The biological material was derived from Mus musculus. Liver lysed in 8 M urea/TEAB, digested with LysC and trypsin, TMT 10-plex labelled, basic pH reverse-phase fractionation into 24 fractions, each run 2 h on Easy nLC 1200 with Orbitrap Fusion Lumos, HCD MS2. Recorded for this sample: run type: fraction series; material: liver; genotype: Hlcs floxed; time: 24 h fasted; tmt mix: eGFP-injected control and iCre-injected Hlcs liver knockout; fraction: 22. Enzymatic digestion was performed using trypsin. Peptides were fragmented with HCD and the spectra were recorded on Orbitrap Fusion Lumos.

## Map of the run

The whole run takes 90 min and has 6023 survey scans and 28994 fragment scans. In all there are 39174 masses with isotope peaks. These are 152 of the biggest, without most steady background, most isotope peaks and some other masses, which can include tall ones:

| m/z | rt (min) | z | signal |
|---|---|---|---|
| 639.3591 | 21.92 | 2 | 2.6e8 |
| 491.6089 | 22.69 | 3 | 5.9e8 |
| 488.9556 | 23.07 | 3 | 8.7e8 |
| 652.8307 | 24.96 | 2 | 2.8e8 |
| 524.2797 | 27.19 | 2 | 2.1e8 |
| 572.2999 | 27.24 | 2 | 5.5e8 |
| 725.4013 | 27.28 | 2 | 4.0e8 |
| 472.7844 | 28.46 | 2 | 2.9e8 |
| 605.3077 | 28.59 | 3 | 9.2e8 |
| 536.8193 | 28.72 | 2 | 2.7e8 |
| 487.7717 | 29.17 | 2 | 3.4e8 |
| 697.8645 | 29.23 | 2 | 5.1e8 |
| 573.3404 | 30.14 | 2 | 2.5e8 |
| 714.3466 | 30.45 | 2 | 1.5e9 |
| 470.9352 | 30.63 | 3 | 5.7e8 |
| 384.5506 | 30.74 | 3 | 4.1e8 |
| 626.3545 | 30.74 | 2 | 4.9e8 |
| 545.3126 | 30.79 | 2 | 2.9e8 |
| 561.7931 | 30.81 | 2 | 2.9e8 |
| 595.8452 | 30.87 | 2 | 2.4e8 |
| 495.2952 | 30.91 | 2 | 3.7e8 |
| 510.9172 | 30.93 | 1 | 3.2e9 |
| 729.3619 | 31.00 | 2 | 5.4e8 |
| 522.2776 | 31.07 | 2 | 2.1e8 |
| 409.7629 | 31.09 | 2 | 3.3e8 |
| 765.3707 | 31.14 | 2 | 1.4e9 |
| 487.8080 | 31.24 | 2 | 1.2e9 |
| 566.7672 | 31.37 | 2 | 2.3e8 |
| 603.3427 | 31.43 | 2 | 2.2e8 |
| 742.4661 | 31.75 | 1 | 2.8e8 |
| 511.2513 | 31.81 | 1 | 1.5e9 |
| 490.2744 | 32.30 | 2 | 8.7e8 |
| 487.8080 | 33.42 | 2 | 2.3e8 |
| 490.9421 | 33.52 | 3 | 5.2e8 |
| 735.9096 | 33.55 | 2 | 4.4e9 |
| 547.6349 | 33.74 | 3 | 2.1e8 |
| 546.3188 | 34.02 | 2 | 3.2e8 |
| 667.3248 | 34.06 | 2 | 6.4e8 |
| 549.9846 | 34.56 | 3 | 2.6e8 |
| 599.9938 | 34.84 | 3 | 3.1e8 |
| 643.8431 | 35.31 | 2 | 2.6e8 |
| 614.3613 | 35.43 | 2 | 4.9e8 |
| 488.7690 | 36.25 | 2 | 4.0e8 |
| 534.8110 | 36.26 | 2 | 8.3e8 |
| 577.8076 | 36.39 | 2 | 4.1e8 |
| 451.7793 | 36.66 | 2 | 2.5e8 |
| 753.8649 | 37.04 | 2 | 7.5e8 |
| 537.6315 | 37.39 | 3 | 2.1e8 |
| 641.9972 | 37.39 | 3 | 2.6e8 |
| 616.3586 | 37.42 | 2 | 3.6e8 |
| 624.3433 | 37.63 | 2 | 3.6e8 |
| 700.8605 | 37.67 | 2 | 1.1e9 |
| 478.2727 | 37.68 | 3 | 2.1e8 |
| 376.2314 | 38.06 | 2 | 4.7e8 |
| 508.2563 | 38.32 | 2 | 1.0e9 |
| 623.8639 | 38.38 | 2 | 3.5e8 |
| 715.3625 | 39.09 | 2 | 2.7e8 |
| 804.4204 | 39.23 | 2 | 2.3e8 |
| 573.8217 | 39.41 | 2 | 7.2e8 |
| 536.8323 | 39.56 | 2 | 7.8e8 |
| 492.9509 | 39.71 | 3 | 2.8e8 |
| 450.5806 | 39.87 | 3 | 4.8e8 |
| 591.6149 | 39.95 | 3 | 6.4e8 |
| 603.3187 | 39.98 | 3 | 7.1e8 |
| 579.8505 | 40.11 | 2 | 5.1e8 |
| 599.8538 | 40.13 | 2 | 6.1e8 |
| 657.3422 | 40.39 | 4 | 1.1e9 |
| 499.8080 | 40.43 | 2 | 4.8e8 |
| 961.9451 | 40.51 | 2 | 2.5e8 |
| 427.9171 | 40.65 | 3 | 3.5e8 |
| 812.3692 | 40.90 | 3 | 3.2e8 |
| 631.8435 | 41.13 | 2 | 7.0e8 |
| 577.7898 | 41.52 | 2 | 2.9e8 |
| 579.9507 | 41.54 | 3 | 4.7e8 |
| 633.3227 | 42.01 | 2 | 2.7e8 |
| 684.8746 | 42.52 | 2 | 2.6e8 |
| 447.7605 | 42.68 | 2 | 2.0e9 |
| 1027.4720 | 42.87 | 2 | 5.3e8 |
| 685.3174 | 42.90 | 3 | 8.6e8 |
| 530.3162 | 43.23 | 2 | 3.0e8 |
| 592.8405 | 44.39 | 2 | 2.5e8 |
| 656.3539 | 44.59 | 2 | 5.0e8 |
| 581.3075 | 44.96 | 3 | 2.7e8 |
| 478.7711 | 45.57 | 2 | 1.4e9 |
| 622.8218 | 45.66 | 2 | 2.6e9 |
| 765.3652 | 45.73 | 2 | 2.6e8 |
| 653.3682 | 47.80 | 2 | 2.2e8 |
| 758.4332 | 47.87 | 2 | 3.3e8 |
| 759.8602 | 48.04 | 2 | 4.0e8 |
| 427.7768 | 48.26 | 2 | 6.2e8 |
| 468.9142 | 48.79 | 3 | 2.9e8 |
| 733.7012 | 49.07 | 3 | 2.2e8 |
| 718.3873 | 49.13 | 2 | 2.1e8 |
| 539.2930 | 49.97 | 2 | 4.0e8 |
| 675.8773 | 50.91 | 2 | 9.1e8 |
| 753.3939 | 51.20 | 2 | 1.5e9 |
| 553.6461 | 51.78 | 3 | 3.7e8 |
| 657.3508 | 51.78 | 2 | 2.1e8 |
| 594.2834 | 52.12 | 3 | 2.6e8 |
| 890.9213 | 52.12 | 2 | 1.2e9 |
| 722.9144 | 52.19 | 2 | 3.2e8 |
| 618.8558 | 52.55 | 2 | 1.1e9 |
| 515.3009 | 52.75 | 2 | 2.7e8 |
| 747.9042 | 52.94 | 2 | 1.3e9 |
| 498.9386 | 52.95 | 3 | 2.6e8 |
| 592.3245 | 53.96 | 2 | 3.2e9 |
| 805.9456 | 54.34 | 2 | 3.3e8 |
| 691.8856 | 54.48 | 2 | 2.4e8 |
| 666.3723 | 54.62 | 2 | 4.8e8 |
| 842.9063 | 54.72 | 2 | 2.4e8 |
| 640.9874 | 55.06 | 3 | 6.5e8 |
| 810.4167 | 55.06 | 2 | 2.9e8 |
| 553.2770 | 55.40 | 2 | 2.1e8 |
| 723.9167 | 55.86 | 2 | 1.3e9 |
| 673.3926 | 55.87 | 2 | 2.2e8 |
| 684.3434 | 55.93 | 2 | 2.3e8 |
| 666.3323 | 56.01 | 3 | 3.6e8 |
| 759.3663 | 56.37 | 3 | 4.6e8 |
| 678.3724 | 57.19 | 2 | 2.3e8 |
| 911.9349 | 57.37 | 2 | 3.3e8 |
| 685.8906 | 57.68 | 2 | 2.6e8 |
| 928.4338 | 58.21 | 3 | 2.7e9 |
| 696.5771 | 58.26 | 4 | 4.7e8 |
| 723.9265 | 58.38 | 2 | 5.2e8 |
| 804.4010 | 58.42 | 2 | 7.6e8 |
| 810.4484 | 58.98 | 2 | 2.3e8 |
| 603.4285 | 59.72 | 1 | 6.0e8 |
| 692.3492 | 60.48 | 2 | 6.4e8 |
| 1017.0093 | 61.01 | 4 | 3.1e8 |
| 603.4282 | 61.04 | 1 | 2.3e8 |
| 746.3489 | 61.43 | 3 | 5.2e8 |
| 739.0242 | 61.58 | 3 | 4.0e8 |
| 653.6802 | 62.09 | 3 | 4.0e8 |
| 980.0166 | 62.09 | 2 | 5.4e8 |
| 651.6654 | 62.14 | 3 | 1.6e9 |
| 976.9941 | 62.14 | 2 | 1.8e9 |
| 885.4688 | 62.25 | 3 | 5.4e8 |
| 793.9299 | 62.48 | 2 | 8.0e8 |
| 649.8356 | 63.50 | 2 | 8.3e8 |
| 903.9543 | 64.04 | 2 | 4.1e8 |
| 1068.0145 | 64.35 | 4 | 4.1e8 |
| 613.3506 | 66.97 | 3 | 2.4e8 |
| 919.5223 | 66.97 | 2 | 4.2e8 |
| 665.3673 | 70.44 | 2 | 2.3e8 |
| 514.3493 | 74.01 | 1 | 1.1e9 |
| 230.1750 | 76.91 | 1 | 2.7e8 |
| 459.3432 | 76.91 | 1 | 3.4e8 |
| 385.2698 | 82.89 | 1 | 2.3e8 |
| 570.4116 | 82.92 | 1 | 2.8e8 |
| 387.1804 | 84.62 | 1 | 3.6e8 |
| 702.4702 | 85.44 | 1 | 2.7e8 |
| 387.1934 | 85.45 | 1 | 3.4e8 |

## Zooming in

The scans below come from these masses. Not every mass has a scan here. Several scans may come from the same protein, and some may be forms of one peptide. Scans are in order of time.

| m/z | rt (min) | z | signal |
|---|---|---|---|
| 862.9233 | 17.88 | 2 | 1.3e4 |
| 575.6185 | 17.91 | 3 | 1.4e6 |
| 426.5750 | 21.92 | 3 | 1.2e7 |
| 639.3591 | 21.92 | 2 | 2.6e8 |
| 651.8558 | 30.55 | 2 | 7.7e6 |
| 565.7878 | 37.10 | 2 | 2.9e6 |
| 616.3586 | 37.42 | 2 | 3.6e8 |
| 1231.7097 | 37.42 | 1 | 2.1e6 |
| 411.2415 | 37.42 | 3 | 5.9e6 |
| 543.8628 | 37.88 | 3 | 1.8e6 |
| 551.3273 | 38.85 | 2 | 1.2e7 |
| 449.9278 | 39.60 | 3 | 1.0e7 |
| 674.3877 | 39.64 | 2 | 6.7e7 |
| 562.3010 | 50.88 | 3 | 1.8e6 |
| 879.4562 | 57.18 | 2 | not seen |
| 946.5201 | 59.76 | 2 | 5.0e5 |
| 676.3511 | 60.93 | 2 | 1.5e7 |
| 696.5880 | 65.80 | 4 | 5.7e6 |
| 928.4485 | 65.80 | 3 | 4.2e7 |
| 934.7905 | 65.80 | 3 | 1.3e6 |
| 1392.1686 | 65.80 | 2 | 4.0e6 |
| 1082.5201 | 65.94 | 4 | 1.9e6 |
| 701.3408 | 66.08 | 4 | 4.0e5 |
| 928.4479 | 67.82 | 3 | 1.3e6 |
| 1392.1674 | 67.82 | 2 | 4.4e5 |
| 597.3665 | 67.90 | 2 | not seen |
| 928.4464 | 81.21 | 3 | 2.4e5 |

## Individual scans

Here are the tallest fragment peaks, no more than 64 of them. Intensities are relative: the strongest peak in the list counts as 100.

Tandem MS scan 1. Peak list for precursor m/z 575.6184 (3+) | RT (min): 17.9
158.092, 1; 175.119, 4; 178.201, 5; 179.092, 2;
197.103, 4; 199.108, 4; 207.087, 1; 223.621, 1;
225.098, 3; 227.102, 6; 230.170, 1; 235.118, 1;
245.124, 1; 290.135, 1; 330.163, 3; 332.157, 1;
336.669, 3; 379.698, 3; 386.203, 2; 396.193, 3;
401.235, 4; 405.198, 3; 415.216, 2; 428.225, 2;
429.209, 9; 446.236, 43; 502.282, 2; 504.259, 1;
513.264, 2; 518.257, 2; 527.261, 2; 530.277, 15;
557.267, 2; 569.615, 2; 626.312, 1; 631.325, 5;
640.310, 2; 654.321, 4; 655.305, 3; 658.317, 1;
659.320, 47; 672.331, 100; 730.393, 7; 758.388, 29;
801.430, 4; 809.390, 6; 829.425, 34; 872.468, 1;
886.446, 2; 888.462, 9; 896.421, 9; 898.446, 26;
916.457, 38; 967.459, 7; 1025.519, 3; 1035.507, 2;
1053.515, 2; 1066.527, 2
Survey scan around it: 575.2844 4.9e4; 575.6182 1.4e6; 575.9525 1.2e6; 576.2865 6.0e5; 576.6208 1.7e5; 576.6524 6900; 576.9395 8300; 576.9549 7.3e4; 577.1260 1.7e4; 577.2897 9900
Peptide: (+229.16)-GNEEVASHPEPSSR (near certain)
Explained peaks: 175.119 (y1), 446.236 (y4), 223.621 (y4++), 672.331 (y6), 336.669 (y6++), 809.390 (y7), 405.198 (y7++), 896.421 (y8), 967.459 (y9), 1066.527 (y10), 401.235 (b2), 530.277 (b3), 659.320 (b4), 758.388 (b5), 829.425 (b6), 916.457 (b7), 1053.515 (b8), 527.261 (b8++), 640.310 (b10++), 158.092 (y1-NH3), 245.124 (y2-NH3), 332.157 (y3-NH3), 428.225 (y4-H2O), 429.209 (y4-NH3), 557.267 (y5-H2O), 654.321 (y6-H2O), 655.305 (y6-NH3), 396.193 (y7-H2O++), 898.446 (b7-H2O), 1035.507 (b8-H2O), 518.257 (b8-H2O++), 502.282 (a3), 631.325 (a4), 730.393 (a5), 801.430 (a6), 888.462 (a7), 1025.519 (a8), 569.615 (p-H2O+++), 197.103 (SH-CO internal), 199.108 (PE-CO internal), 207.087 (SH-H2O internal), 225.098 (SH internal), 227.102 (PE internal), 235.118 (HP internal), 230.170 (intact tag)

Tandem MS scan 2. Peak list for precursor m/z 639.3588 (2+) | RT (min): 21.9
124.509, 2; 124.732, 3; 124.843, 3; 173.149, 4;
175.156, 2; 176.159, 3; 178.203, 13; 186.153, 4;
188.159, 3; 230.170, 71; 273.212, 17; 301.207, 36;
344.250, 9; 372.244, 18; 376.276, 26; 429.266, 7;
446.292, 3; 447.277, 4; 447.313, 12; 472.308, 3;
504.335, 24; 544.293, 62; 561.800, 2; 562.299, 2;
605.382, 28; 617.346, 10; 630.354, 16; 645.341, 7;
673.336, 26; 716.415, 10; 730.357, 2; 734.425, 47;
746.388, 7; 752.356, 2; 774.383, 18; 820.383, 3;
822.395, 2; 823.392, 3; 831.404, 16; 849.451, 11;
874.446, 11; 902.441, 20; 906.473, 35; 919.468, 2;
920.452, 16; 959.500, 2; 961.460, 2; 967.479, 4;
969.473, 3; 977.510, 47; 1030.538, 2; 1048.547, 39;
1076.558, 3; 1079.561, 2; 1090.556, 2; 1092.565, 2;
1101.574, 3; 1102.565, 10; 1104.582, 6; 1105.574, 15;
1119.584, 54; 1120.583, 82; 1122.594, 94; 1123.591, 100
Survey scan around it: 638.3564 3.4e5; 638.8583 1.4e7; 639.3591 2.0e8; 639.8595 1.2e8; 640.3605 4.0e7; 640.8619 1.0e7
Peptide: (+229.16)-AAGDETGAK(+229.16) (near certain)
Explained peaks: 376.276 (y1), 447.313 (y2), 504.335 (y3), 605.382 (y4), 734.425 (y5), 849.451 (y6), 906.473 (y7), 977.510 (y8), 301.207 (b1), 372.244 (b2), 429.266 (b3), 544.293 (b4), 673.336 (b5), 774.383 (b6), 831.404 (b7), 902.441 (b8), 716.415 (y5-H2O), 959.500 (y8-H2O), 273.212 (a1), 344.250 (a2), 645.341 (a5), 746.388 (a6), 874.446 (a8), 630.354 (p-H2O++), 230.170 (intact tag)

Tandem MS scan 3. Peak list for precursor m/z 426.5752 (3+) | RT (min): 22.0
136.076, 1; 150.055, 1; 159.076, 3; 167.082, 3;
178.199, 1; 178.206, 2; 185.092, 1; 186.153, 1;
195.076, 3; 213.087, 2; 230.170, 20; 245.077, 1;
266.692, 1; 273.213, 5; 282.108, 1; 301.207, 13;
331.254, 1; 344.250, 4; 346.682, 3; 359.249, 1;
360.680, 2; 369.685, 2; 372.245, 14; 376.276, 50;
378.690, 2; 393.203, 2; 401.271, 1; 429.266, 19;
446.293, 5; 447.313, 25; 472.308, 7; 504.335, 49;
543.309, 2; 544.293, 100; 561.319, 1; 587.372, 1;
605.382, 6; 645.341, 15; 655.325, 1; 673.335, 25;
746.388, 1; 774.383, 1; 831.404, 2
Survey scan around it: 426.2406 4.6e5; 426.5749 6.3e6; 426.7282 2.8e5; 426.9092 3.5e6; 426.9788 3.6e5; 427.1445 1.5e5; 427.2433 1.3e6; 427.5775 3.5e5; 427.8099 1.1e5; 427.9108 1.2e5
The same neutral mass as scan 2, in a different charge state and at about the same time. The peaks in common include scan 2's b4, b5, b6, b7, y1, y2, y3 and y4.
Peptide: (+229.16)-AAGDETGAK(+229.16) (near certain)
Explained peaks: 376.276 (y1), 447.313 (y2), 504.335 (y3), 605.382 (y4), 301.207 (b1), 372.245 (b2), 429.266 (b3), 544.293 (b4), 673.335 (b5), 774.383 (b6), 831.404 (b7), 359.249 (y1-NH3), 587.372 (y4-H2O), 655.325 (b5-H2O), 273.213 (a1), 344.250 (a2), 401.271 (a3), 645.341 (a5), 746.388 (a6), 159.076 (TG internal), 245.077 (DE internal), 230.170 (intact tag)

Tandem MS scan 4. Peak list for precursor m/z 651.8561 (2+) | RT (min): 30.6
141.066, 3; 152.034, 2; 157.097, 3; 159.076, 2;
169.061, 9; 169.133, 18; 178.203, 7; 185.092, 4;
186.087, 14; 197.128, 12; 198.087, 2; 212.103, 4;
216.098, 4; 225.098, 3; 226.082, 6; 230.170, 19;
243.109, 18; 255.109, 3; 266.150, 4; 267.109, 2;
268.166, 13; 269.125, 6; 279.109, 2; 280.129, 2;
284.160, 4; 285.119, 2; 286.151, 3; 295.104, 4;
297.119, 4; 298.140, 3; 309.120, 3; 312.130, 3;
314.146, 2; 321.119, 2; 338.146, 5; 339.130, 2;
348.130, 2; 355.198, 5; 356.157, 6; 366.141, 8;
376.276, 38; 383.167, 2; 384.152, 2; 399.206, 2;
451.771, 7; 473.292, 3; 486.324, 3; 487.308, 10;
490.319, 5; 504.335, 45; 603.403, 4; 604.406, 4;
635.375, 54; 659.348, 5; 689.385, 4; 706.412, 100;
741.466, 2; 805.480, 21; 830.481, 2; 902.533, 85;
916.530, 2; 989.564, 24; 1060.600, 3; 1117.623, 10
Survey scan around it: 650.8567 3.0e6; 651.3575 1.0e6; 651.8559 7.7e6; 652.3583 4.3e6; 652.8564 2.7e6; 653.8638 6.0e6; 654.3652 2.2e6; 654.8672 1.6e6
Peptide: GQGASPVAMQK(+229.16) (near certain)
Explained peaks: 376.276 (y1), 504.335 (y2), 635.375 (y3), 706.412 (y4), 805.480 (y5), 902.533 (y6), 451.771 (y6++), 989.564 (y7), 1060.600 (y8), 1117.623 (y9), 186.087 (b2), 243.109 (b3), 314.146 (b4), 486.324 (y2-H2O), 487.308 (y2-NH3), 689.385 (y4-NH3), 169.061 (b2-NH3), 225.098 (b3-H2O), 226.082 (b3-NH3), 297.119 (b4-NH3), 383.167 (b5-H2O), 384.152 (b5-NH3), 286.151 (a4), 141.066 (AS-H2O internal), 157.097 (SP-CO internal), 159.076 (AS internal), 169.133 (PV-CO internal), 185.092 (SP internal), 197.128 (PV internal), 198.087 (GAS-H2O internal), 216.098 (GAS internal), 266.150 (SPV-H2O internal), 268.166 (PVA internal), 284.160 (SPV internal), 355.198 (ASPV internal), 399.206 (PVAM internal), 230.170 (intact tag)

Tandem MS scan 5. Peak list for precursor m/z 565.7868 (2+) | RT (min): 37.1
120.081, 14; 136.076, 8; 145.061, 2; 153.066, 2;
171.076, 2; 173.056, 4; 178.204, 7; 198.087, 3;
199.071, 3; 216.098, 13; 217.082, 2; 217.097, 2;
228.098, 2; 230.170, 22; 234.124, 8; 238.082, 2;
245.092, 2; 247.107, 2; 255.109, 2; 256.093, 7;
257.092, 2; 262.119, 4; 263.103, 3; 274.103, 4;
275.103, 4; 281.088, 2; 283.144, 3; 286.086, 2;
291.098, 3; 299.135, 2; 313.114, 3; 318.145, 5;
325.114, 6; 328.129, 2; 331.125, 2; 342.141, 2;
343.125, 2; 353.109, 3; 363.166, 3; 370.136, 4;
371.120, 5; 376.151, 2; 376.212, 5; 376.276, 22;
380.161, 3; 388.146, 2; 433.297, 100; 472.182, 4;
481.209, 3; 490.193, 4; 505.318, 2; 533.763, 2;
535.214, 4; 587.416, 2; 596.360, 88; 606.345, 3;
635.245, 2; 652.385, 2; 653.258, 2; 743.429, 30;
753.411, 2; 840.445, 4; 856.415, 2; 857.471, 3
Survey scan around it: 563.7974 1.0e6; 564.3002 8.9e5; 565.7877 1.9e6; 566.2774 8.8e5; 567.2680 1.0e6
Peptide: GDTNFYGK(+229.16) (near certain)
Explained peaks: 376.276 (y1), 433.297 (y2), 596.360 (y3), 743.429 (y4), 857.471 (y5), 173.056 (b2), 274.103 (b3), 388.146 (b4), 535.214 (b5), 840.445 (y5-NH3), 256.093 (b3-H2O), 370.136 (b4-H2O), 371.120 (b4-NH3), 145.061 (a2), 198.087 (TN-H2O internal), 199.071 (DT-H2O internal), 216.098 (TN internal), 217.082 (DT internal), 234.124 (NF-CO internal), 262.119 (NF internal), 313.114 (DTN-H2O internal), 331.125 (DTN internal), 363.166 (TNF internal), 120.081 (F immonium), 136.076 (Y immonium), 230.170 (intact tag)

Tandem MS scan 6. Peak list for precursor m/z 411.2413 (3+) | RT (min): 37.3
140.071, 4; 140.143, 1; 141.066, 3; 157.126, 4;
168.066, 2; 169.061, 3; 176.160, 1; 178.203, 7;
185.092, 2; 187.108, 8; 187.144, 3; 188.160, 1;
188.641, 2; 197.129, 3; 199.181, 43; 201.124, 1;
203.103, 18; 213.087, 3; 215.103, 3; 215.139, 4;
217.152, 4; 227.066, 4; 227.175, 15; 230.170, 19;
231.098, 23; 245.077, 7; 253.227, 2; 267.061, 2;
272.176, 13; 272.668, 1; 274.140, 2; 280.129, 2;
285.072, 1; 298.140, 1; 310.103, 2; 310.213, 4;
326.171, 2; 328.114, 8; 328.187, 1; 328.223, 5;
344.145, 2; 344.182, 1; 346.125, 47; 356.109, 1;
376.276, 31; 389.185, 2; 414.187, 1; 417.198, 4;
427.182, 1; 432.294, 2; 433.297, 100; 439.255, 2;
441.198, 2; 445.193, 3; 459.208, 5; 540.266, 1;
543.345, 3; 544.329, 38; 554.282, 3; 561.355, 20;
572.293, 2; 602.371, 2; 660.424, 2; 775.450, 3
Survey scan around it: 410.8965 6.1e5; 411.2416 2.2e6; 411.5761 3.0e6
Peptide: LITEDVQGK(+229.16) (near certain)
Explained peaks: 376.276 (y1), 188.641 (y1++), 433.297 (y2), 217.152 (y2++), 561.355 (y3), 660.424 (y4), 775.450 (y5), 227.175 (b2), 328.223 (b3), 572.293 (b5), 543.345 (y3-H2O), 544.329 (y3-NH3), 272.668 (y3-NH3++), 310.213 (b3-H2O), 439.255 (b4-H2O), 554.282 (b5-H2O), 199.181 (a2), 187.108 (DV-CO internal), 187.144 (IT-CO internal), 197.129 (IT-H2O internal), 203.103 (TE-CO internal), 213.087 (TE-H2O internal), 215.103 (DV internal), 215.139 (IT internal), 227.066 (ED-H2O internal), 231.098 (TE internal), 245.077 (ED internal), 326.171 (ITE-H2O internal), 328.114 (TED-H2O internal), 344.145 (EDV internal), 344.182 (ITE internal), 346.125 (TED internal), 445.193 (TEDV internal), 459.208 (ITED internal), 230.170 (intact tag)

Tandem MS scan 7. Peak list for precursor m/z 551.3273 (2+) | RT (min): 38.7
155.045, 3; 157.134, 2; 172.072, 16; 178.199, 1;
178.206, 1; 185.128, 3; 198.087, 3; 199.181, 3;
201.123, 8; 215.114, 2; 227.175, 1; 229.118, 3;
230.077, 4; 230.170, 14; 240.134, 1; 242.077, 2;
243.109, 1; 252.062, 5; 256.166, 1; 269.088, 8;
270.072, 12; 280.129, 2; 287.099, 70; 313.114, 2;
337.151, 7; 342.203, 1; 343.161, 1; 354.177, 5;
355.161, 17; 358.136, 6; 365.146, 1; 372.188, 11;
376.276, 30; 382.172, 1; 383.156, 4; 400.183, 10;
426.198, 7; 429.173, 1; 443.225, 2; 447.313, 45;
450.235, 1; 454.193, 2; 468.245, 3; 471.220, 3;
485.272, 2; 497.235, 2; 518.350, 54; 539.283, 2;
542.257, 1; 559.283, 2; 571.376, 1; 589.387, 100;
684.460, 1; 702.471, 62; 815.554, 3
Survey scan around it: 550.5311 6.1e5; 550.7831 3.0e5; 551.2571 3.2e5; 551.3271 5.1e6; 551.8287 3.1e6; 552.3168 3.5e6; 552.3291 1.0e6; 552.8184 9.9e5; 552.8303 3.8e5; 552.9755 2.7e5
Peptide: GNDIIAAAK(+229.16) (near certain)
Explained peaks: 376.276 (y1), 447.313 (y2), 518.350 (y3), 589.387 (y4), 702.471 (y5), 815.554 (y6), 172.072 (b2), 287.099 (b3), 400.183 (b4), 571.376 (y4-H2O), 155.045 (b2-NH3), 269.088 (b3-H2O), 270.072 (b3-NH3), 382.172 (b4-H2O), 383.156 (b4-NH3), 372.188 (a4), 157.134 (IA-CO internal), 185.128 (IA internal), 199.181 (II-CO internal), 201.123 (DI-CO internal), 227.175 (II internal), 229.118 (DI internal), 230.077 (ND internal), 256.166 (IAA internal), 342.203 (DII internal), 343.161 (NDI internal), 230.170 (intact tag)

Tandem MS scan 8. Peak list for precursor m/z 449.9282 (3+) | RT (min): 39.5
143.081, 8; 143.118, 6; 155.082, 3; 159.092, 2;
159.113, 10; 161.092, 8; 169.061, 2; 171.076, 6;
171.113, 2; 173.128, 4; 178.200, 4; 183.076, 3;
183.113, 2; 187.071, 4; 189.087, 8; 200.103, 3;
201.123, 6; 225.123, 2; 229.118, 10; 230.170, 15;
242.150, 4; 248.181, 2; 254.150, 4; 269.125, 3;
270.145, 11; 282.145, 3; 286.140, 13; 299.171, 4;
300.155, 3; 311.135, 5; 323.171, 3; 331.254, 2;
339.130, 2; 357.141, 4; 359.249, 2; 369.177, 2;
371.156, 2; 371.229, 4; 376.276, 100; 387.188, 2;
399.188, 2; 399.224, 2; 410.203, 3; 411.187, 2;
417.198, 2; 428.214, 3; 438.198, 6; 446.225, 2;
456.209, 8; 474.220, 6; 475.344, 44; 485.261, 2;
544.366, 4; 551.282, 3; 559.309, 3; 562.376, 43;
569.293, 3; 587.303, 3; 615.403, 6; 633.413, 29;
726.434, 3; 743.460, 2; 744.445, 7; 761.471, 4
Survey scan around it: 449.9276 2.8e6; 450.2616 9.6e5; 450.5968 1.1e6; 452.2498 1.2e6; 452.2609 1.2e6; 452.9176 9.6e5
Peptide: STVEGIQASVK(+229.16) (near certain)
Explained peaks: 376.276 (y1), 475.344 (y2), 562.376 (y3), 633.413 (y4), 761.471 (y5), 189.087 (b2), 417.198 (b4), 474.220 (b5), 587.303 (b6), 359.249 (y1-NH3), 544.366 (y3-H2O), 615.403 (y4-H2O), 743.460 (y5-H2O), 744.445 (y5-NH3), 171.076 (b2-H2O), 270.145 (b3-H2O), 399.188 (b4-H2O), 456.209 (b5-H2O), 569.293 (b6-H2O), 161.092 (a2), 446.225 (a5), 559.309 (a6), 143.118 (GI-CO internal), 169.061 (EG-H2O internal), 171.113 (GI internal), 173.128 (TV-CO internal), 183.113 (TV-H2O internal), 187.071 (EG internal), 200.103 (QA internal), 201.123 (TV internal), 229.118 (VE internal), 242.150 (IQ internal), 282.145 (EGI-H2O internal), 286.140 (VEG internal), 299.171 (GIQ internal), 300.155 (EGI internal), 387.188 (TVEG internal), 399.224 (VEGI internal), 428.214 (EGIQ internal), 230.170 (intact tag)

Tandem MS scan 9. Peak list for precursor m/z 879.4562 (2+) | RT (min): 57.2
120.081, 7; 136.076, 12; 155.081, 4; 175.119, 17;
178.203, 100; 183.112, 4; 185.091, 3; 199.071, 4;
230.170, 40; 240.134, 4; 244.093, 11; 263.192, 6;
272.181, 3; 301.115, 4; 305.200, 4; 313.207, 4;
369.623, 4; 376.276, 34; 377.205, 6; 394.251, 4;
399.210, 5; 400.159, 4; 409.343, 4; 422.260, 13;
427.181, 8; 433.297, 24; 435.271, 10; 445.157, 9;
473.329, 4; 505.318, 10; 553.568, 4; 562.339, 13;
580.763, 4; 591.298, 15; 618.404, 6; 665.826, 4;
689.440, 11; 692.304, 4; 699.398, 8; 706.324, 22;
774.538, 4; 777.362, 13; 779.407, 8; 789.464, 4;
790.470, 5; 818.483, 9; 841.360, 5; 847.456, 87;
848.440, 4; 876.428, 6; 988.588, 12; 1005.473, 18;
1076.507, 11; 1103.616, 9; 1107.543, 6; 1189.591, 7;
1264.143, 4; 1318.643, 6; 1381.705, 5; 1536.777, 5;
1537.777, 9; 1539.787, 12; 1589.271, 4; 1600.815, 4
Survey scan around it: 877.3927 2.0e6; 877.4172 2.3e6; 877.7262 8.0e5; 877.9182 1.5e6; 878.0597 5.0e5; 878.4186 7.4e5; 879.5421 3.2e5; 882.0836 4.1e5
Peptide: (+229.16)-M(+15.99)YDDAVEAIEK(+229.16) (near certain)
Explained peaks: 376.276 (y1), 505.318 (y2), 618.404 (y3), 689.440 (y4), 818.483 (y5), 988.588 (y7), 1103.616 (y8), 1381.705 (y10), 377.205 (b1), 841.360 (b5), 591.298 (b3-CH4SO), 706.324 (b4-CH4SO), 777.362 (b5-CH4SO), 876.428 (b6-CH4SO), 1005.473 (b7-CH4SO), 1076.507 (b8-CH4SO), 1189.591 (b9-CH4SO), 1318.643 (b10-CH4SO), 847.456 (p-CH4SO++), 136.076 (Y immonium), 230.170 (intact tag)

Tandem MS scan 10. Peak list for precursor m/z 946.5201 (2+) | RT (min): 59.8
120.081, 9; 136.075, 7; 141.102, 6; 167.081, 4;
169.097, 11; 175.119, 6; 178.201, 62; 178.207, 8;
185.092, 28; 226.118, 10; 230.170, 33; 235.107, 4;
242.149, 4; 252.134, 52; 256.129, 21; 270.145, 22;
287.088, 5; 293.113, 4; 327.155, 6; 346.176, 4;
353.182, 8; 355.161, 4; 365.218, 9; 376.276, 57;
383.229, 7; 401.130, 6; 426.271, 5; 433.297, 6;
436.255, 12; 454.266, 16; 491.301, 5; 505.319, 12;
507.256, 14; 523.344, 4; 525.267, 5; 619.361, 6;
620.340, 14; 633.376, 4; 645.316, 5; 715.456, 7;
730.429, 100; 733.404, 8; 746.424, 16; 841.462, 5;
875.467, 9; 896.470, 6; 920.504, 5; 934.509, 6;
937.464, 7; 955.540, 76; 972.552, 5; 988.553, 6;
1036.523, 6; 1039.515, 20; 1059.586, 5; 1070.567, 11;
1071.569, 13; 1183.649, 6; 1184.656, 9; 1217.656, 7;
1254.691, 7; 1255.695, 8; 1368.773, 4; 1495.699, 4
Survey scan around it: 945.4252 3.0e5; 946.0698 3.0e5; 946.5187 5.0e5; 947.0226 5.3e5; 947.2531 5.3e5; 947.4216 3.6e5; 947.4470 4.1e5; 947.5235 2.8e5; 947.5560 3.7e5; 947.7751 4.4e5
Peptide: (+42.01)-AAAPATLALDPQPQEK(+229.16) (near certain)
Explained peaks: 376.276 (y1), 505.319 (y2), 633.376 (y3), 730.429 (y4), 955.540 (y6), 1070.567 (y7), 1183.649 (y8), 1254.691 (y9), 185.092 (b2), 256.129 (b3), 353.182 (b4), 525.267 (b6), 841.462 (y5-NH3), 167.081 (b2-H2O), 507.256 (b6-H2O), 620.340 (b7-H2O), 141.102 (AP-CO internal), 169.097 (AP internal), 226.118 (PQ internal), 252.134 (PAT-H2O internal), 270.145 (PAT internal), 355.161 (PQE internal), 383.229 (PATL internal), 454.266 (PATLA internal), 230.170 (intact tag), 1071.569 (y7 13C), 1184.656 (y8 13C), 1255.695 (y9 13C)

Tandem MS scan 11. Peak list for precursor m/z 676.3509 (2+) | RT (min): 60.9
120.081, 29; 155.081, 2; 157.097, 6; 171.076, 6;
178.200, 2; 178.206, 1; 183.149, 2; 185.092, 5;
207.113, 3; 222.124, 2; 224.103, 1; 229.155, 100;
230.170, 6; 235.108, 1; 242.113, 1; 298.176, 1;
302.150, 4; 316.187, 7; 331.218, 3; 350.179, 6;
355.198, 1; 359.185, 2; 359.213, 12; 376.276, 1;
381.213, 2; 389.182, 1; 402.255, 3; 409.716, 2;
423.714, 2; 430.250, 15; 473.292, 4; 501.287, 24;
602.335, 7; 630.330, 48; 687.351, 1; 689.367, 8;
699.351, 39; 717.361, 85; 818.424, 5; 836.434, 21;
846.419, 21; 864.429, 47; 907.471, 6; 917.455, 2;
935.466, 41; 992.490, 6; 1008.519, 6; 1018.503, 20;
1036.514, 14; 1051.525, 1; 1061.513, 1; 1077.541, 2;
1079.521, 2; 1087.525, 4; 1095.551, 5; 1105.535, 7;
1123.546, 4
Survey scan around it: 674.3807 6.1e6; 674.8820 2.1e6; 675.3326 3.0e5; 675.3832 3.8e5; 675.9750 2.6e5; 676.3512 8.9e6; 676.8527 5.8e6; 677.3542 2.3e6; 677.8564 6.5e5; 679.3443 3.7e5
Peptide: (+229.16)-EAAESFATSPL (near certain)
Explained peaks: 229.155 (y2), 316.187 (y3), 359.213 (b1), 430.250 (b2), 501.287 (b3), 630.330 (b4), 717.361 (b5), 864.429 (b6), 935.466 (b7), 1036.514 (b8), 1123.546 (b9), 298.176 (y3-H2O), 699.351 (b5-H2O), 846.419 (b6-H2O), 917.455 (b7-H2O), 1018.503 (b8-H2O), 1105.535 (b9-H2O), 331.218 (a1), 402.255 (a2), 473.292 (a3), 602.335 (a4), 689.367 (a5), 836.434 (a6), 907.471 (a7), 1008.519 (a8), 1095.551 (a9), 157.097 (SP-CO internal), 185.092 (SP internal), 207.113 (SF-CO internal), 235.108 (SF internal), 120.081 (F immonium), 230.170 (intact tag)

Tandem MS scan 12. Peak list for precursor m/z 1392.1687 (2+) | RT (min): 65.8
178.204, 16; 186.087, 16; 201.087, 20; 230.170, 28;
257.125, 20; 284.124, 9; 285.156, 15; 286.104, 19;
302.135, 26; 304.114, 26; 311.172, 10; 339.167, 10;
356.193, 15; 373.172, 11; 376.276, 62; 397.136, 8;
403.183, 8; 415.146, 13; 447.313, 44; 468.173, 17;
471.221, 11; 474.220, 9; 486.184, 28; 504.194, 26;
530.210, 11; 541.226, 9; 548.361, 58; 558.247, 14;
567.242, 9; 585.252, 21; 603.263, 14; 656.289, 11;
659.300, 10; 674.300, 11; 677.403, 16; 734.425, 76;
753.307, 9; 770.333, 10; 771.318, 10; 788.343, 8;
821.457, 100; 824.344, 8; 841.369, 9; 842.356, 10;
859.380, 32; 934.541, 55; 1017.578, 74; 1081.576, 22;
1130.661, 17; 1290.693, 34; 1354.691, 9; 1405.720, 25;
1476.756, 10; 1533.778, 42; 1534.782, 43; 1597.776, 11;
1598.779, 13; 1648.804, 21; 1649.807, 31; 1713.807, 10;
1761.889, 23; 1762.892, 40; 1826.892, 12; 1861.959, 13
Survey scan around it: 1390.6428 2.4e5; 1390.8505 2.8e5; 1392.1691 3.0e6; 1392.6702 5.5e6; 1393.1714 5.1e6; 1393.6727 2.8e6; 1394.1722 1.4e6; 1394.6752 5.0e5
Peptide: AETSDVANAVLDGADC(+57.02)IM(+15.99)LSGETAK(+229.16) (near certain)
Explained peaks: 376.276 (y1), 447.313 (y2), 548.361 (y3), 677.403 (y4), 734.425 (y5), 821.457 (y6), 934.541 (y7), 1081.576 (y8), 1354.691 (y10), 1597.776 (y13), 201.087 (b2), 302.135 (b3), 504.194 (b5), 603.263 (b6), 674.300 (b7), 788.343 (b8), 859.380 (b9), 1017.578 (y8-CH4SO), 1130.661 (y9-CH4SO), 1290.693 (y10-CH4SO), 1405.720 (y11-CH4SO), 1476.756 (y12-CH4SO), 1533.778 (y13-CH4SO), 1648.804 (y14-CH4SO), 1761.889 (y15-CH4SO), 284.124 (b3-H2O), 486.184 (b5-H2O), 585.252 (b6-H2O), 656.289 (b7-H2O), 770.333 (b8-H2O), 771.318 (b8-NH3), 841.369 (b9-H2O), 842.356 (b9-NH3), 186.087 (AN internal), 257.125 (ANA internal), 285.156 (VAN internal), 286.104 (TSD-H2O internal), 304.114 (TSD internal), 356.193 (VANA internal), 373.172 (SDVA internal), 403.183 (TSDV internal), 230.170 (intact tag), 1534.782 (y13-CH4SO 13C), 1598.779 (y13 13C), 1649.807 (y14-CH4SO 13C), 1762.892 (y15-CH4SO 13C)

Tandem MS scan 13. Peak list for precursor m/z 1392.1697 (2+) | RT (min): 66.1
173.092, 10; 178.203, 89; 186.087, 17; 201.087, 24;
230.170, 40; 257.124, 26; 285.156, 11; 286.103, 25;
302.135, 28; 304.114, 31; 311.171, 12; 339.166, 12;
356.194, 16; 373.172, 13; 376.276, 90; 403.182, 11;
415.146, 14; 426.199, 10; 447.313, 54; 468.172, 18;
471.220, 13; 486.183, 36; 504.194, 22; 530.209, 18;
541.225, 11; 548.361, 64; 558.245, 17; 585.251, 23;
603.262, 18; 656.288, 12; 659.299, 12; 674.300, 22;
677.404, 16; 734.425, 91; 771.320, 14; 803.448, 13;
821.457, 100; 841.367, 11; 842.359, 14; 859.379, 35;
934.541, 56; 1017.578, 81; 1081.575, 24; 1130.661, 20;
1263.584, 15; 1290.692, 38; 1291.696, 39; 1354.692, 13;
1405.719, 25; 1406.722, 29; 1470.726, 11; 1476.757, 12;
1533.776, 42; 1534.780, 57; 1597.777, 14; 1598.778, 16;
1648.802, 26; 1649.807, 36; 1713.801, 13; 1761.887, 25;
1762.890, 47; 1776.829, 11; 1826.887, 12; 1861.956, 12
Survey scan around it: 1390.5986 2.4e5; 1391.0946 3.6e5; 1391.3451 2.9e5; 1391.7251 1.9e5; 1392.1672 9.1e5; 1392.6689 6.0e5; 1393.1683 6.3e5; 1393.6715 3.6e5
The same precursor as scan 12 and at about the same time. Shared peaks include scan 12's y3, y4, y5, y6, y7, y8, y10 and y13.
Peptide: AETSDVANAVLDGADC(+57.02)IM(+15.99)LSGETAK(+229.16) (near certain)
Explained peaks: 376.276 (y1), 447.313 (y2), 548.361 (y3), 677.404 (y4), 734.425 (y5), 821.457 (y6), 934.541 (y7), 1081.575 (y8), 1354.692 (y10), 1597.777 (y13), 201.087 (b2), 302.135 (b3), 504.194 (b5), 603.262 (b6), 674.300 (b7), 859.379 (b9), 803.448 (y6-H2O), 1017.578 (y8-CH4SO), 1130.661 (y9-CH4SO), 1290.692 (y10-CH4SO), 1405.719 (y11-CH4SO), 1476.757 (y12-CH4SO), 1533.776 (y13-CH4SO), 1648.802 (y14-CH4SO), 1761.887 (y15-CH4SO), 486.183 (b5-H2O), 585.251 (b6-H2O), 656.288 (b7-H2O), 771.320 (b8-NH3), 841.367 (b9-H2O), 842.359 (b9-NH3), 173.092 (a2), 186.087 (AN internal), 257.124 (ANA internal), 285.156 (VAN internal), 286.103 (TSD-H2O internal), 304.114 (TSD internal), 356.194 (VANA internal), 373.172 (SDVA internal), 403.182 (TSDV internal), 230.170 (intact tag), 1291.696 (y10-CH4SO 13C), 1406.722 (y11-CH4SO 13C), 1534.780 (y13-CH4SO 13C), 1598.778 (y13 13C), 1649.807 (y14-CH4SO 13C), 1762.890 (y15-CH4SO 13C)

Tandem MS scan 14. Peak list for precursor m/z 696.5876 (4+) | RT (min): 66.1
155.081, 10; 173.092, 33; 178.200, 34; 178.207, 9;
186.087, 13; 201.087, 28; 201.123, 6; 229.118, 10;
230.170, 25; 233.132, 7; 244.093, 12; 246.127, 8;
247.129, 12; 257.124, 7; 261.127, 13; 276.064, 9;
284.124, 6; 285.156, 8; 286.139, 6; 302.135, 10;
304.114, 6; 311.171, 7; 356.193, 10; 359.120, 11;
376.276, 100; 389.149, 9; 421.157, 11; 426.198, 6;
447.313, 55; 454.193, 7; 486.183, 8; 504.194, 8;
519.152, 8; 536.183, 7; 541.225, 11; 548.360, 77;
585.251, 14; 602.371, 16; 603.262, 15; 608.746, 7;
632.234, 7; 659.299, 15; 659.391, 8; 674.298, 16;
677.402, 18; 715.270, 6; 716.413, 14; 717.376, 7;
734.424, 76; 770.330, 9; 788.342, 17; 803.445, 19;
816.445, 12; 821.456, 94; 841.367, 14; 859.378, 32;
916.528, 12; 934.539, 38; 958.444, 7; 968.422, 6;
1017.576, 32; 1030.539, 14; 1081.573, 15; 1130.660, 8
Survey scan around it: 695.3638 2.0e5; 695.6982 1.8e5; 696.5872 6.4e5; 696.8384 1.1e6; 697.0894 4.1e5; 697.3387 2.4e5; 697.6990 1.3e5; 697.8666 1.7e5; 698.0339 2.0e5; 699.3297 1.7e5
The same neutral mass as scan 12, at another charge and at about the same time. The peaks in common include that scan's y1, y2, y3, y4, y5, y6, y7 and y8.
Peptide: AETSDVANAVLDGADC(+57.02)IM(+15.99)LSGETAK(+229.16) (near certain)
Explained peaks: 376.276 (y1), 447.313 (y2), 548.360 (y3), 677.402 (y4), 734.424 (y5), 821.456 (y6), 934.539 (y7), 1081.573 (y8), 201.087 (b2), 302.135 (b3), 504.194 (b5), 603.262 (b6), 674.298 (b7), 788.342 (b8), 859.378 (b9), 958.444 (b10), 659.391 (y4-H2O), 716.413 (y5-H2O), 803.445 (y6-H2O), 916.528 (y7-H2O), 1017.576 (y8-CH4SO), 1130.660 (y9-CH4SO), 284.124 (b3-H2O), 486.183 (b5-H2O), 585.251 (b6-H2O), 770.330 (b8-H2O), 841.367 (b9-H2O), 173.092 (a2), 186.087 (AN internal), 201.123 (LS internal), 229.118 (LD internal), 233.132 (IM(+15.99)-CO internal), 244.093 (DGA internal), 257.124 (ANA internal), 261.127 (IM(+15.99) internal), 276.064 (DC(+57.02) internal), 285.156 (VAN internal), 286.139 (DVA internal), 304.114 (TSD internal), 356.193 (VANA internal), 359.120 (DGAD internal), 389.149 (DC(+57.02)I internal), 421.157 (C(+57.02)IM(+15.99) internal), 536.183 (DC(+57.02)IM(+15.99) internal), 230.170 (intact tag)

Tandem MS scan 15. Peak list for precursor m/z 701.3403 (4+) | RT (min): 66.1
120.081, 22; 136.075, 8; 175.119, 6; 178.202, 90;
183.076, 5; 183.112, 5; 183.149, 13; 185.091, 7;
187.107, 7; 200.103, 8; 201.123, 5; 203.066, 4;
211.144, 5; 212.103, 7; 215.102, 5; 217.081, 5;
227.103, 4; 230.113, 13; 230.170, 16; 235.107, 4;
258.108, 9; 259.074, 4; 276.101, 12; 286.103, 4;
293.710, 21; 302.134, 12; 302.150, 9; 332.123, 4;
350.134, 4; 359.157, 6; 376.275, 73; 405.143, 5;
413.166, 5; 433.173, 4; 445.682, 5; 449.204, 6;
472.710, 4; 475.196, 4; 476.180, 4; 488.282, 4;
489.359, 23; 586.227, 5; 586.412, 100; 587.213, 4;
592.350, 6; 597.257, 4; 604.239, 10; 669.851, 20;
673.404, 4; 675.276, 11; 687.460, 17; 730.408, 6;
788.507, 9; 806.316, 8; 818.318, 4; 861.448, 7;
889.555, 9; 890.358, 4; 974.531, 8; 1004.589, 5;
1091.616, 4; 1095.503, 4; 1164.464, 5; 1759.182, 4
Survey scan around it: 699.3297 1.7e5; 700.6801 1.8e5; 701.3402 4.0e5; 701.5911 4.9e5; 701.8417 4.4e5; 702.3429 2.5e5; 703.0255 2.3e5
Peptide: AQM(+15.99)QEAMTQEVSDVFSDTTTPIK(+229.16) (near certain)
Explained peaks: 376.275 (y1), 489.359 (y2), 586.412 (y3), 293.710 (y3++), 687.460 (y4), 788.507 (y5), 889.555 (y6), 1004.589 (y7), 1091.616 (y8), 200.103 (b2), 475.196 (b4), 604.239 (b5), 675.276 (b6), 806.316 (b7), 1164.464 (b10), 183.076 (b2-NH3), 586.227 (b5-H2O), 587.213 (b5-NH3), 183.149 (PI-CO internal), 187.107 (VS internal), 203.066 (SD internal), 211.144 (PI internal), 212.103 (TQ-H2O internal), 215.102 (DV internal), 217.081 (DT internal), 230.113 (TQ internal), 235.107 (FS internal), 258.108 (QE internal), 276.101 (QM(+15.99) internal), 302.134 (VSD internal), 332.123 (FSD-H2O internal), 350.134 (FSD internal), 359.157 (TQE internal), 405.143 (M(+15.99)QE internal), 433.173 (EAMT internal), 449.204 (SDVF internal), 476.180 (M(+15.99)QEA internal), 120.081 (F immonium), 230.170 (intact tag)

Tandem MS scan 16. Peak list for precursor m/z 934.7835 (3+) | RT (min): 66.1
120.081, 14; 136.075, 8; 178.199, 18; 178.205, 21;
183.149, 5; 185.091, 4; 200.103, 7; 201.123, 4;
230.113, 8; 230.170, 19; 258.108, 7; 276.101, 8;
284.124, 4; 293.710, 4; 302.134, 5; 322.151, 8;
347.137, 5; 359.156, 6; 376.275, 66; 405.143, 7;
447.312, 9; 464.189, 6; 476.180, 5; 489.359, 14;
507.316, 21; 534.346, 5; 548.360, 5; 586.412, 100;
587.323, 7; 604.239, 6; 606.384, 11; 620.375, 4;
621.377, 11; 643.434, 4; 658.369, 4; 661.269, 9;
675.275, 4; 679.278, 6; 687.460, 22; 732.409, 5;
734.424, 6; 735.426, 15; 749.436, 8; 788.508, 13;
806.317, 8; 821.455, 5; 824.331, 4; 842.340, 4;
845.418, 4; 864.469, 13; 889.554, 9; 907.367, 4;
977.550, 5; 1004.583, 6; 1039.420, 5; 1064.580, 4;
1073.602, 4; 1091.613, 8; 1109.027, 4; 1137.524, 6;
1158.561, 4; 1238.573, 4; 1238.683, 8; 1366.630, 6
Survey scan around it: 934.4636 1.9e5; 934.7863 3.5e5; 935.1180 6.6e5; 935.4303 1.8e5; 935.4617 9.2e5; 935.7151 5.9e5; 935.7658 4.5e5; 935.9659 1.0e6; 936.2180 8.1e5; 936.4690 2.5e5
The same neutral mass as scan 15, in a different charge state and at about the same time. Recurring here: that scan's y2, y3, y3++, y4, y5, y6, y7 and y8.
Peptide: AQM(+15.99)QEAMTQEVSDVFSDTTTPIK(+229.16) (near certain)
Explained peaks: 376.275 (y1), 489.359 (y2), 586.412 (y3), 293.710 (y3++), 687.460 (y4), 788.508 (y5), 889.554 (y6), 1004.583 (y7), 1091.613 (y8), 1238.683 (y9), 200.103 (b2), 347.137 (b3), 604.239 (b5), 675.275 (b6), 806.317 (b7), 907.367 (b8), 1073.602 (y8-H2O), 230.113 (TQ internal), 258.108 (QE internal), 276.101 (QM(+15.99) internal), 284.124 (VSD-H2O internal), 302.134 (VSD internal), 359.156 (TQE internal), 405.143 (M(+15.99)QE internal), 476.180 (M(+15.99)QEA internal), 120.081 (F immonium), 230.170 (intact tag)

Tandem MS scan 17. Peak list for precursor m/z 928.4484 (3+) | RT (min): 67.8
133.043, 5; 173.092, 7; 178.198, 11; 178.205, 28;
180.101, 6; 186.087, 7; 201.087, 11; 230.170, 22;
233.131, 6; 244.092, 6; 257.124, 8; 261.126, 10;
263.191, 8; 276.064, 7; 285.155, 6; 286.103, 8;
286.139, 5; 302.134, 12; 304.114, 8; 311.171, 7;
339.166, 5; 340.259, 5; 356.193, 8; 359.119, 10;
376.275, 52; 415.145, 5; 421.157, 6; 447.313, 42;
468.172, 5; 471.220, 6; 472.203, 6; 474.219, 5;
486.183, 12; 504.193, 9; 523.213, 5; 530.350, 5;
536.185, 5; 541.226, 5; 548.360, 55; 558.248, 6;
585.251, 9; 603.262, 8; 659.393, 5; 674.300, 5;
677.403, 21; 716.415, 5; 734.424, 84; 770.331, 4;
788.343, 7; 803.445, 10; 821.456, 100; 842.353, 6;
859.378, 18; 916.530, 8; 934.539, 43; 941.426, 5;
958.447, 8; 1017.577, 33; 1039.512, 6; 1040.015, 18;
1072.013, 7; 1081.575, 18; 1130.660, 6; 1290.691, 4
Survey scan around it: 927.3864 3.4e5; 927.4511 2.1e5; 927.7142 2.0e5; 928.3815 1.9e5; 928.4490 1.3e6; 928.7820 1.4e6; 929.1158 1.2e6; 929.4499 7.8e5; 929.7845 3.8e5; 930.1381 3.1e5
The same neutral mass as scan 12, at another charge, but 2 min later. The peaks in common include scan 12's y1, y2, y3, y4, y5, y6, y7 and y8.
Peptide: AETSDVANAVLDGADC(+57.02)IM(+15.99)LSGETAK(+229.16) (near certain)
Explained peaks: 376.275 (y1), 447.313 (y2), 548.360 (y3), 677.403 (y4), 734.424 (y5), 821.456 (y6), 934.539 (y7), 1081.575 (y8), 201.087 (b2), 302.134 (b3), 504.193 (b5), 603.262 (b6), 674.300 (b7), 788.343 (b8), 859.378 (b9), 958.447 (b10), 530.350 (y3-H2O), 659.393 (y4-H2O), 716.415 (y5-H2O), 803.445 (y6-H2O), 916.530 (y7-H2O), 1017.577 (y8-CH4SO), 1130.660 (y9-CH4SO), 1290.691 (y10-CH4SO), 486.183 (b5-H2O), 585.251 (b6-H2O), 770.331 (b8-H2O), 842.353 (b9-NH3), 941.426 (b10-NH3), 173.092 (a2), 186.087 (AN internal), 233.131 (IM(+15.99)-CO internal), 244.092 (DGA internal), 257.124 (ANA internal), 261.126 (IM(+15.99) internal), 276.064 (DC(+57.02) internal), 285.155 (VAN internal), 286.103 (TSD-H2O internal), 286.139 (DVA internal), 304.114 (TSD internal), 356.193 (VANA internal), 359.119 (DGAD internal), 421.157 (C(+57.02)IM(+15.99) internal), 536.185 (DC(+57.02)IM(+15.99) internal), 133.043 (C(cam) immonium), 230.170 (intact tag)

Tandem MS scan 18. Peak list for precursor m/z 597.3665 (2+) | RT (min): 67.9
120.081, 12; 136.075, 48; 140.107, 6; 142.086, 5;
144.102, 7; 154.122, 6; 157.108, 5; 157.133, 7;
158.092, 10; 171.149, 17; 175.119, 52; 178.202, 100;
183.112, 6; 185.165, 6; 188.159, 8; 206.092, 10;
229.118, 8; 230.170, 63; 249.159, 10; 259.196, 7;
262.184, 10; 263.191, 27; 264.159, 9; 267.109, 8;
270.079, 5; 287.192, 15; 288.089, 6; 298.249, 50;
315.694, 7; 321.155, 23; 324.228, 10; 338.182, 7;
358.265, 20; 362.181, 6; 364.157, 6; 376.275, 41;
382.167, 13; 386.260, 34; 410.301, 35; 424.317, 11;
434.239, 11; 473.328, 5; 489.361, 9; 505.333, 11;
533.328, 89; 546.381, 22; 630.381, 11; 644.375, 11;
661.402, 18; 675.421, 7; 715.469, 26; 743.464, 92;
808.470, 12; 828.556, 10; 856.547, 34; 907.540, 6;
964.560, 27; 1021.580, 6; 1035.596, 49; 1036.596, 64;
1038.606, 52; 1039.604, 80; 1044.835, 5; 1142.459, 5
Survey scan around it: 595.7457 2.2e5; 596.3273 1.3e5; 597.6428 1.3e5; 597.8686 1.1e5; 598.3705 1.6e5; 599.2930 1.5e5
Peptide: (+229.16)-GVFPLLYR (near certain)
Explained peaks: 175.119 (y1), 338.182 (y2), 661.402 (y5), 808.470 (y6), 907.540 (y7), 287.192 (b1), 386.260 (b2), 533.328 (b3), 630.381 (b4), 743.464 (b5), 856.547 (b6), 157.108 (y1-H2O), 158.092 (y1-NH3), 321.155 (y2-NH3), 434.239 (y3-NH3), 644.375 (y5-NH3), 259.196 (a1), 358.265 (a2), 505.333 (a3), 715.469 (a5), 828.556 (a6), 324.228 (PLL internal), 120.081 (F immonium), 136.075 (Y immonium), 230.170 (intact tag)

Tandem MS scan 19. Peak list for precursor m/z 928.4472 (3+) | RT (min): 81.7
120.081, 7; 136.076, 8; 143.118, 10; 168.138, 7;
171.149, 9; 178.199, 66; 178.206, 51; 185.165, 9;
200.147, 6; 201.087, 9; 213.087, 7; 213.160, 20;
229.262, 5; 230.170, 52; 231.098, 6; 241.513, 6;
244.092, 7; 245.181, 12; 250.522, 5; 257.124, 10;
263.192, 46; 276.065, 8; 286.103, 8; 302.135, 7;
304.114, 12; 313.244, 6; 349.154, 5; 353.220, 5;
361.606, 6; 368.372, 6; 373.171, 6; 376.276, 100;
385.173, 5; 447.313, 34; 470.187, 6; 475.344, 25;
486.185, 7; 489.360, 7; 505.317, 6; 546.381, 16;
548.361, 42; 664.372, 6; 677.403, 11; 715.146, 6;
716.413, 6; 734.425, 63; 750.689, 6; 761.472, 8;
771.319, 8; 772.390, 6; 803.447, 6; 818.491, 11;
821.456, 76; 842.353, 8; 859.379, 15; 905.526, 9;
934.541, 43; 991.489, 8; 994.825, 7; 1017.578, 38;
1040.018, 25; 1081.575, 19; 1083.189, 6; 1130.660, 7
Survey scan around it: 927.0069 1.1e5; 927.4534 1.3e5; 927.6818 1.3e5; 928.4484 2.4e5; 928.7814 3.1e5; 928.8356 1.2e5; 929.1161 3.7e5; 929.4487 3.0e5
Same neutral mass as scan 14, at another charge, but 16 min later. Recurring here: that scan's y1, y2, y3, y4, y5, y6, y7 and y8.
Peptide: AETSDVANAVLDGADC(+57.02)IM(+15.99)LSGETAK(+229.16) (very likely)
Explained peaks: 376.276 (y1), 447.313 (y2), 548.361 (y3), 677.403 (y4), 734.425 (y5), 821.456 (y6), 934.541 (y7), 1081.575 (y8), 201.087 (b2), 302.135 (b3), 859.379 (b9), 716.413 (y5-H2O), 803.447 (y6-H2O), 1017.578 (y8-CH4SO), 1130.660 (y9-CH4SO), 486.185 (b5-H2O), 771.319 (b8-NH3), 842.353 (b9-NH3), 185.165 (VL-CO internal), 213.087 (ET-H2O internal), 213.160 (VL internal), 231.098 (ET internal), 244.092 (DGA internal), 257.124 (ANA internal), 276.065 (DC(+57.02) internal), 286.103 (TSD-H2O internal), 304.114 (TSD internal), 373.171 (SDVA internal), 230.170 (intact tag)

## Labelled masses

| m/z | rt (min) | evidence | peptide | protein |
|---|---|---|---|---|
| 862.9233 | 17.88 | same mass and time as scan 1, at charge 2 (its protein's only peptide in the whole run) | (+229.16)-GNEEVASHPEPSSR | Las1l (rests on one peptide) |
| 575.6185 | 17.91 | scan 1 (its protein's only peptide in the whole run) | (+229.16)-GNEEVASHPEPSSR | Las1l (rests on one peptide) |
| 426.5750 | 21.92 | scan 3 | (+229.16)-AAGDETGAK(+229.16) | Rps3a |
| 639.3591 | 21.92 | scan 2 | (+229.16)-AAGDETGAK(+229.16) | Rps3a |
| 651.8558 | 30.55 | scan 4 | GQGASPVAMQK(+229.16) | Vcl |
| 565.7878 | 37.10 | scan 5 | GDTNFYGK(+229.16) | Aldh6a1 |
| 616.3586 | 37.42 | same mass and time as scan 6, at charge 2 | LITEDVQGK(+229.16) | Rps3a |
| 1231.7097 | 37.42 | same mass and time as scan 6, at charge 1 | LITEDVQGK(+229.16) | Rps3a |
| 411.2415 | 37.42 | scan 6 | LITEDVQGK(+229.16) | Rps3a |
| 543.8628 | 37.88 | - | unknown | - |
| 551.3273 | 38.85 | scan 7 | GNDIIAAAK(+229.16) | Vcl |
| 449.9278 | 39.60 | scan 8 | STVEGIQASVK(+229.16) | Vcl |
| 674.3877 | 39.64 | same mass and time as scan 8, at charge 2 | STVEGIQASVK(+229.16) | Vcl |
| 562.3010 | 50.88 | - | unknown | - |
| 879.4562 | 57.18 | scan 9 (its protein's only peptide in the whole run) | (+229.16)-M(+15.99)YDDAVEAIEK(+229.16) | Man1a2 (rests on one peptide) |
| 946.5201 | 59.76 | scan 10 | (+42.01)-AAAPATLALDPQPQEK(+229.16) | Rabep2 |
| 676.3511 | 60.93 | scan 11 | (+229.16)-EAAESFATSPL | Pklr |
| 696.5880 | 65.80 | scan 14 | AETSDVANAVLDGADC(+57.02)IM(+15.99)LSGETAK(+229.16) | Pklr |
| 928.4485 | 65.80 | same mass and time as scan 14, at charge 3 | AETSDVANAVLDGADC(+57.02)IM(+15.99)LSGETAK(+229.16) | Pklr |
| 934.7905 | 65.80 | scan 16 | AQM(+15.99)QEAMTQEVSDVFSDTTTPIK(+229.16) | Vcl |
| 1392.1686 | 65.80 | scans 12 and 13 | AETSDVANAVLDGADC(+57.02)IM(+15.99)LSGETAK(+229.16) | Pklr |
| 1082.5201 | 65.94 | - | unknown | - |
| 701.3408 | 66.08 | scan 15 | AQM(+15.99)QEAMTQEVSDVFSDTTTPIK(+229.16) | Vcl |
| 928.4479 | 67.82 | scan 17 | AETSDVANAVLDGADC(+57.02)IM(+15.99)LSGETAK(+229.16) | Pklr |
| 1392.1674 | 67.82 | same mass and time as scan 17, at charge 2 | AETSDVANAVLDGADC(+57.02)IM(+15.99)LSGETAK(+229.16) | Pklr |
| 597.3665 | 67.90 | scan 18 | (+229.16)-GVFPLLYR | Pklr |
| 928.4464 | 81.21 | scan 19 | AETSDVANAVLDGADC(+57.02)IM(+15.99)LSGETAK(+229.16) | Pklr |

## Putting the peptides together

- Scans 2, 3 and 6: 2 peptides of Small ribosomal subunit protein eS1 (Rps3a, P97351). These scans cover residues 86-94 and 241-249 of its 264 residues.
- Scans 4, 7, 8, 15 and 16: 4 peptides of Vinculin (Vcl, Q64727). These scans cover residues 342-352, 585-607, 656-666 and 916-924 of its 1066 residues.
- Scans 11, 12, 13, 14, 17, 18 and 19: 3 peptides of Pyruvate kinase PKLR (Pklr, P53657). These scans cover residues 136-146, 386-410 and 511-518 of its 574 residues.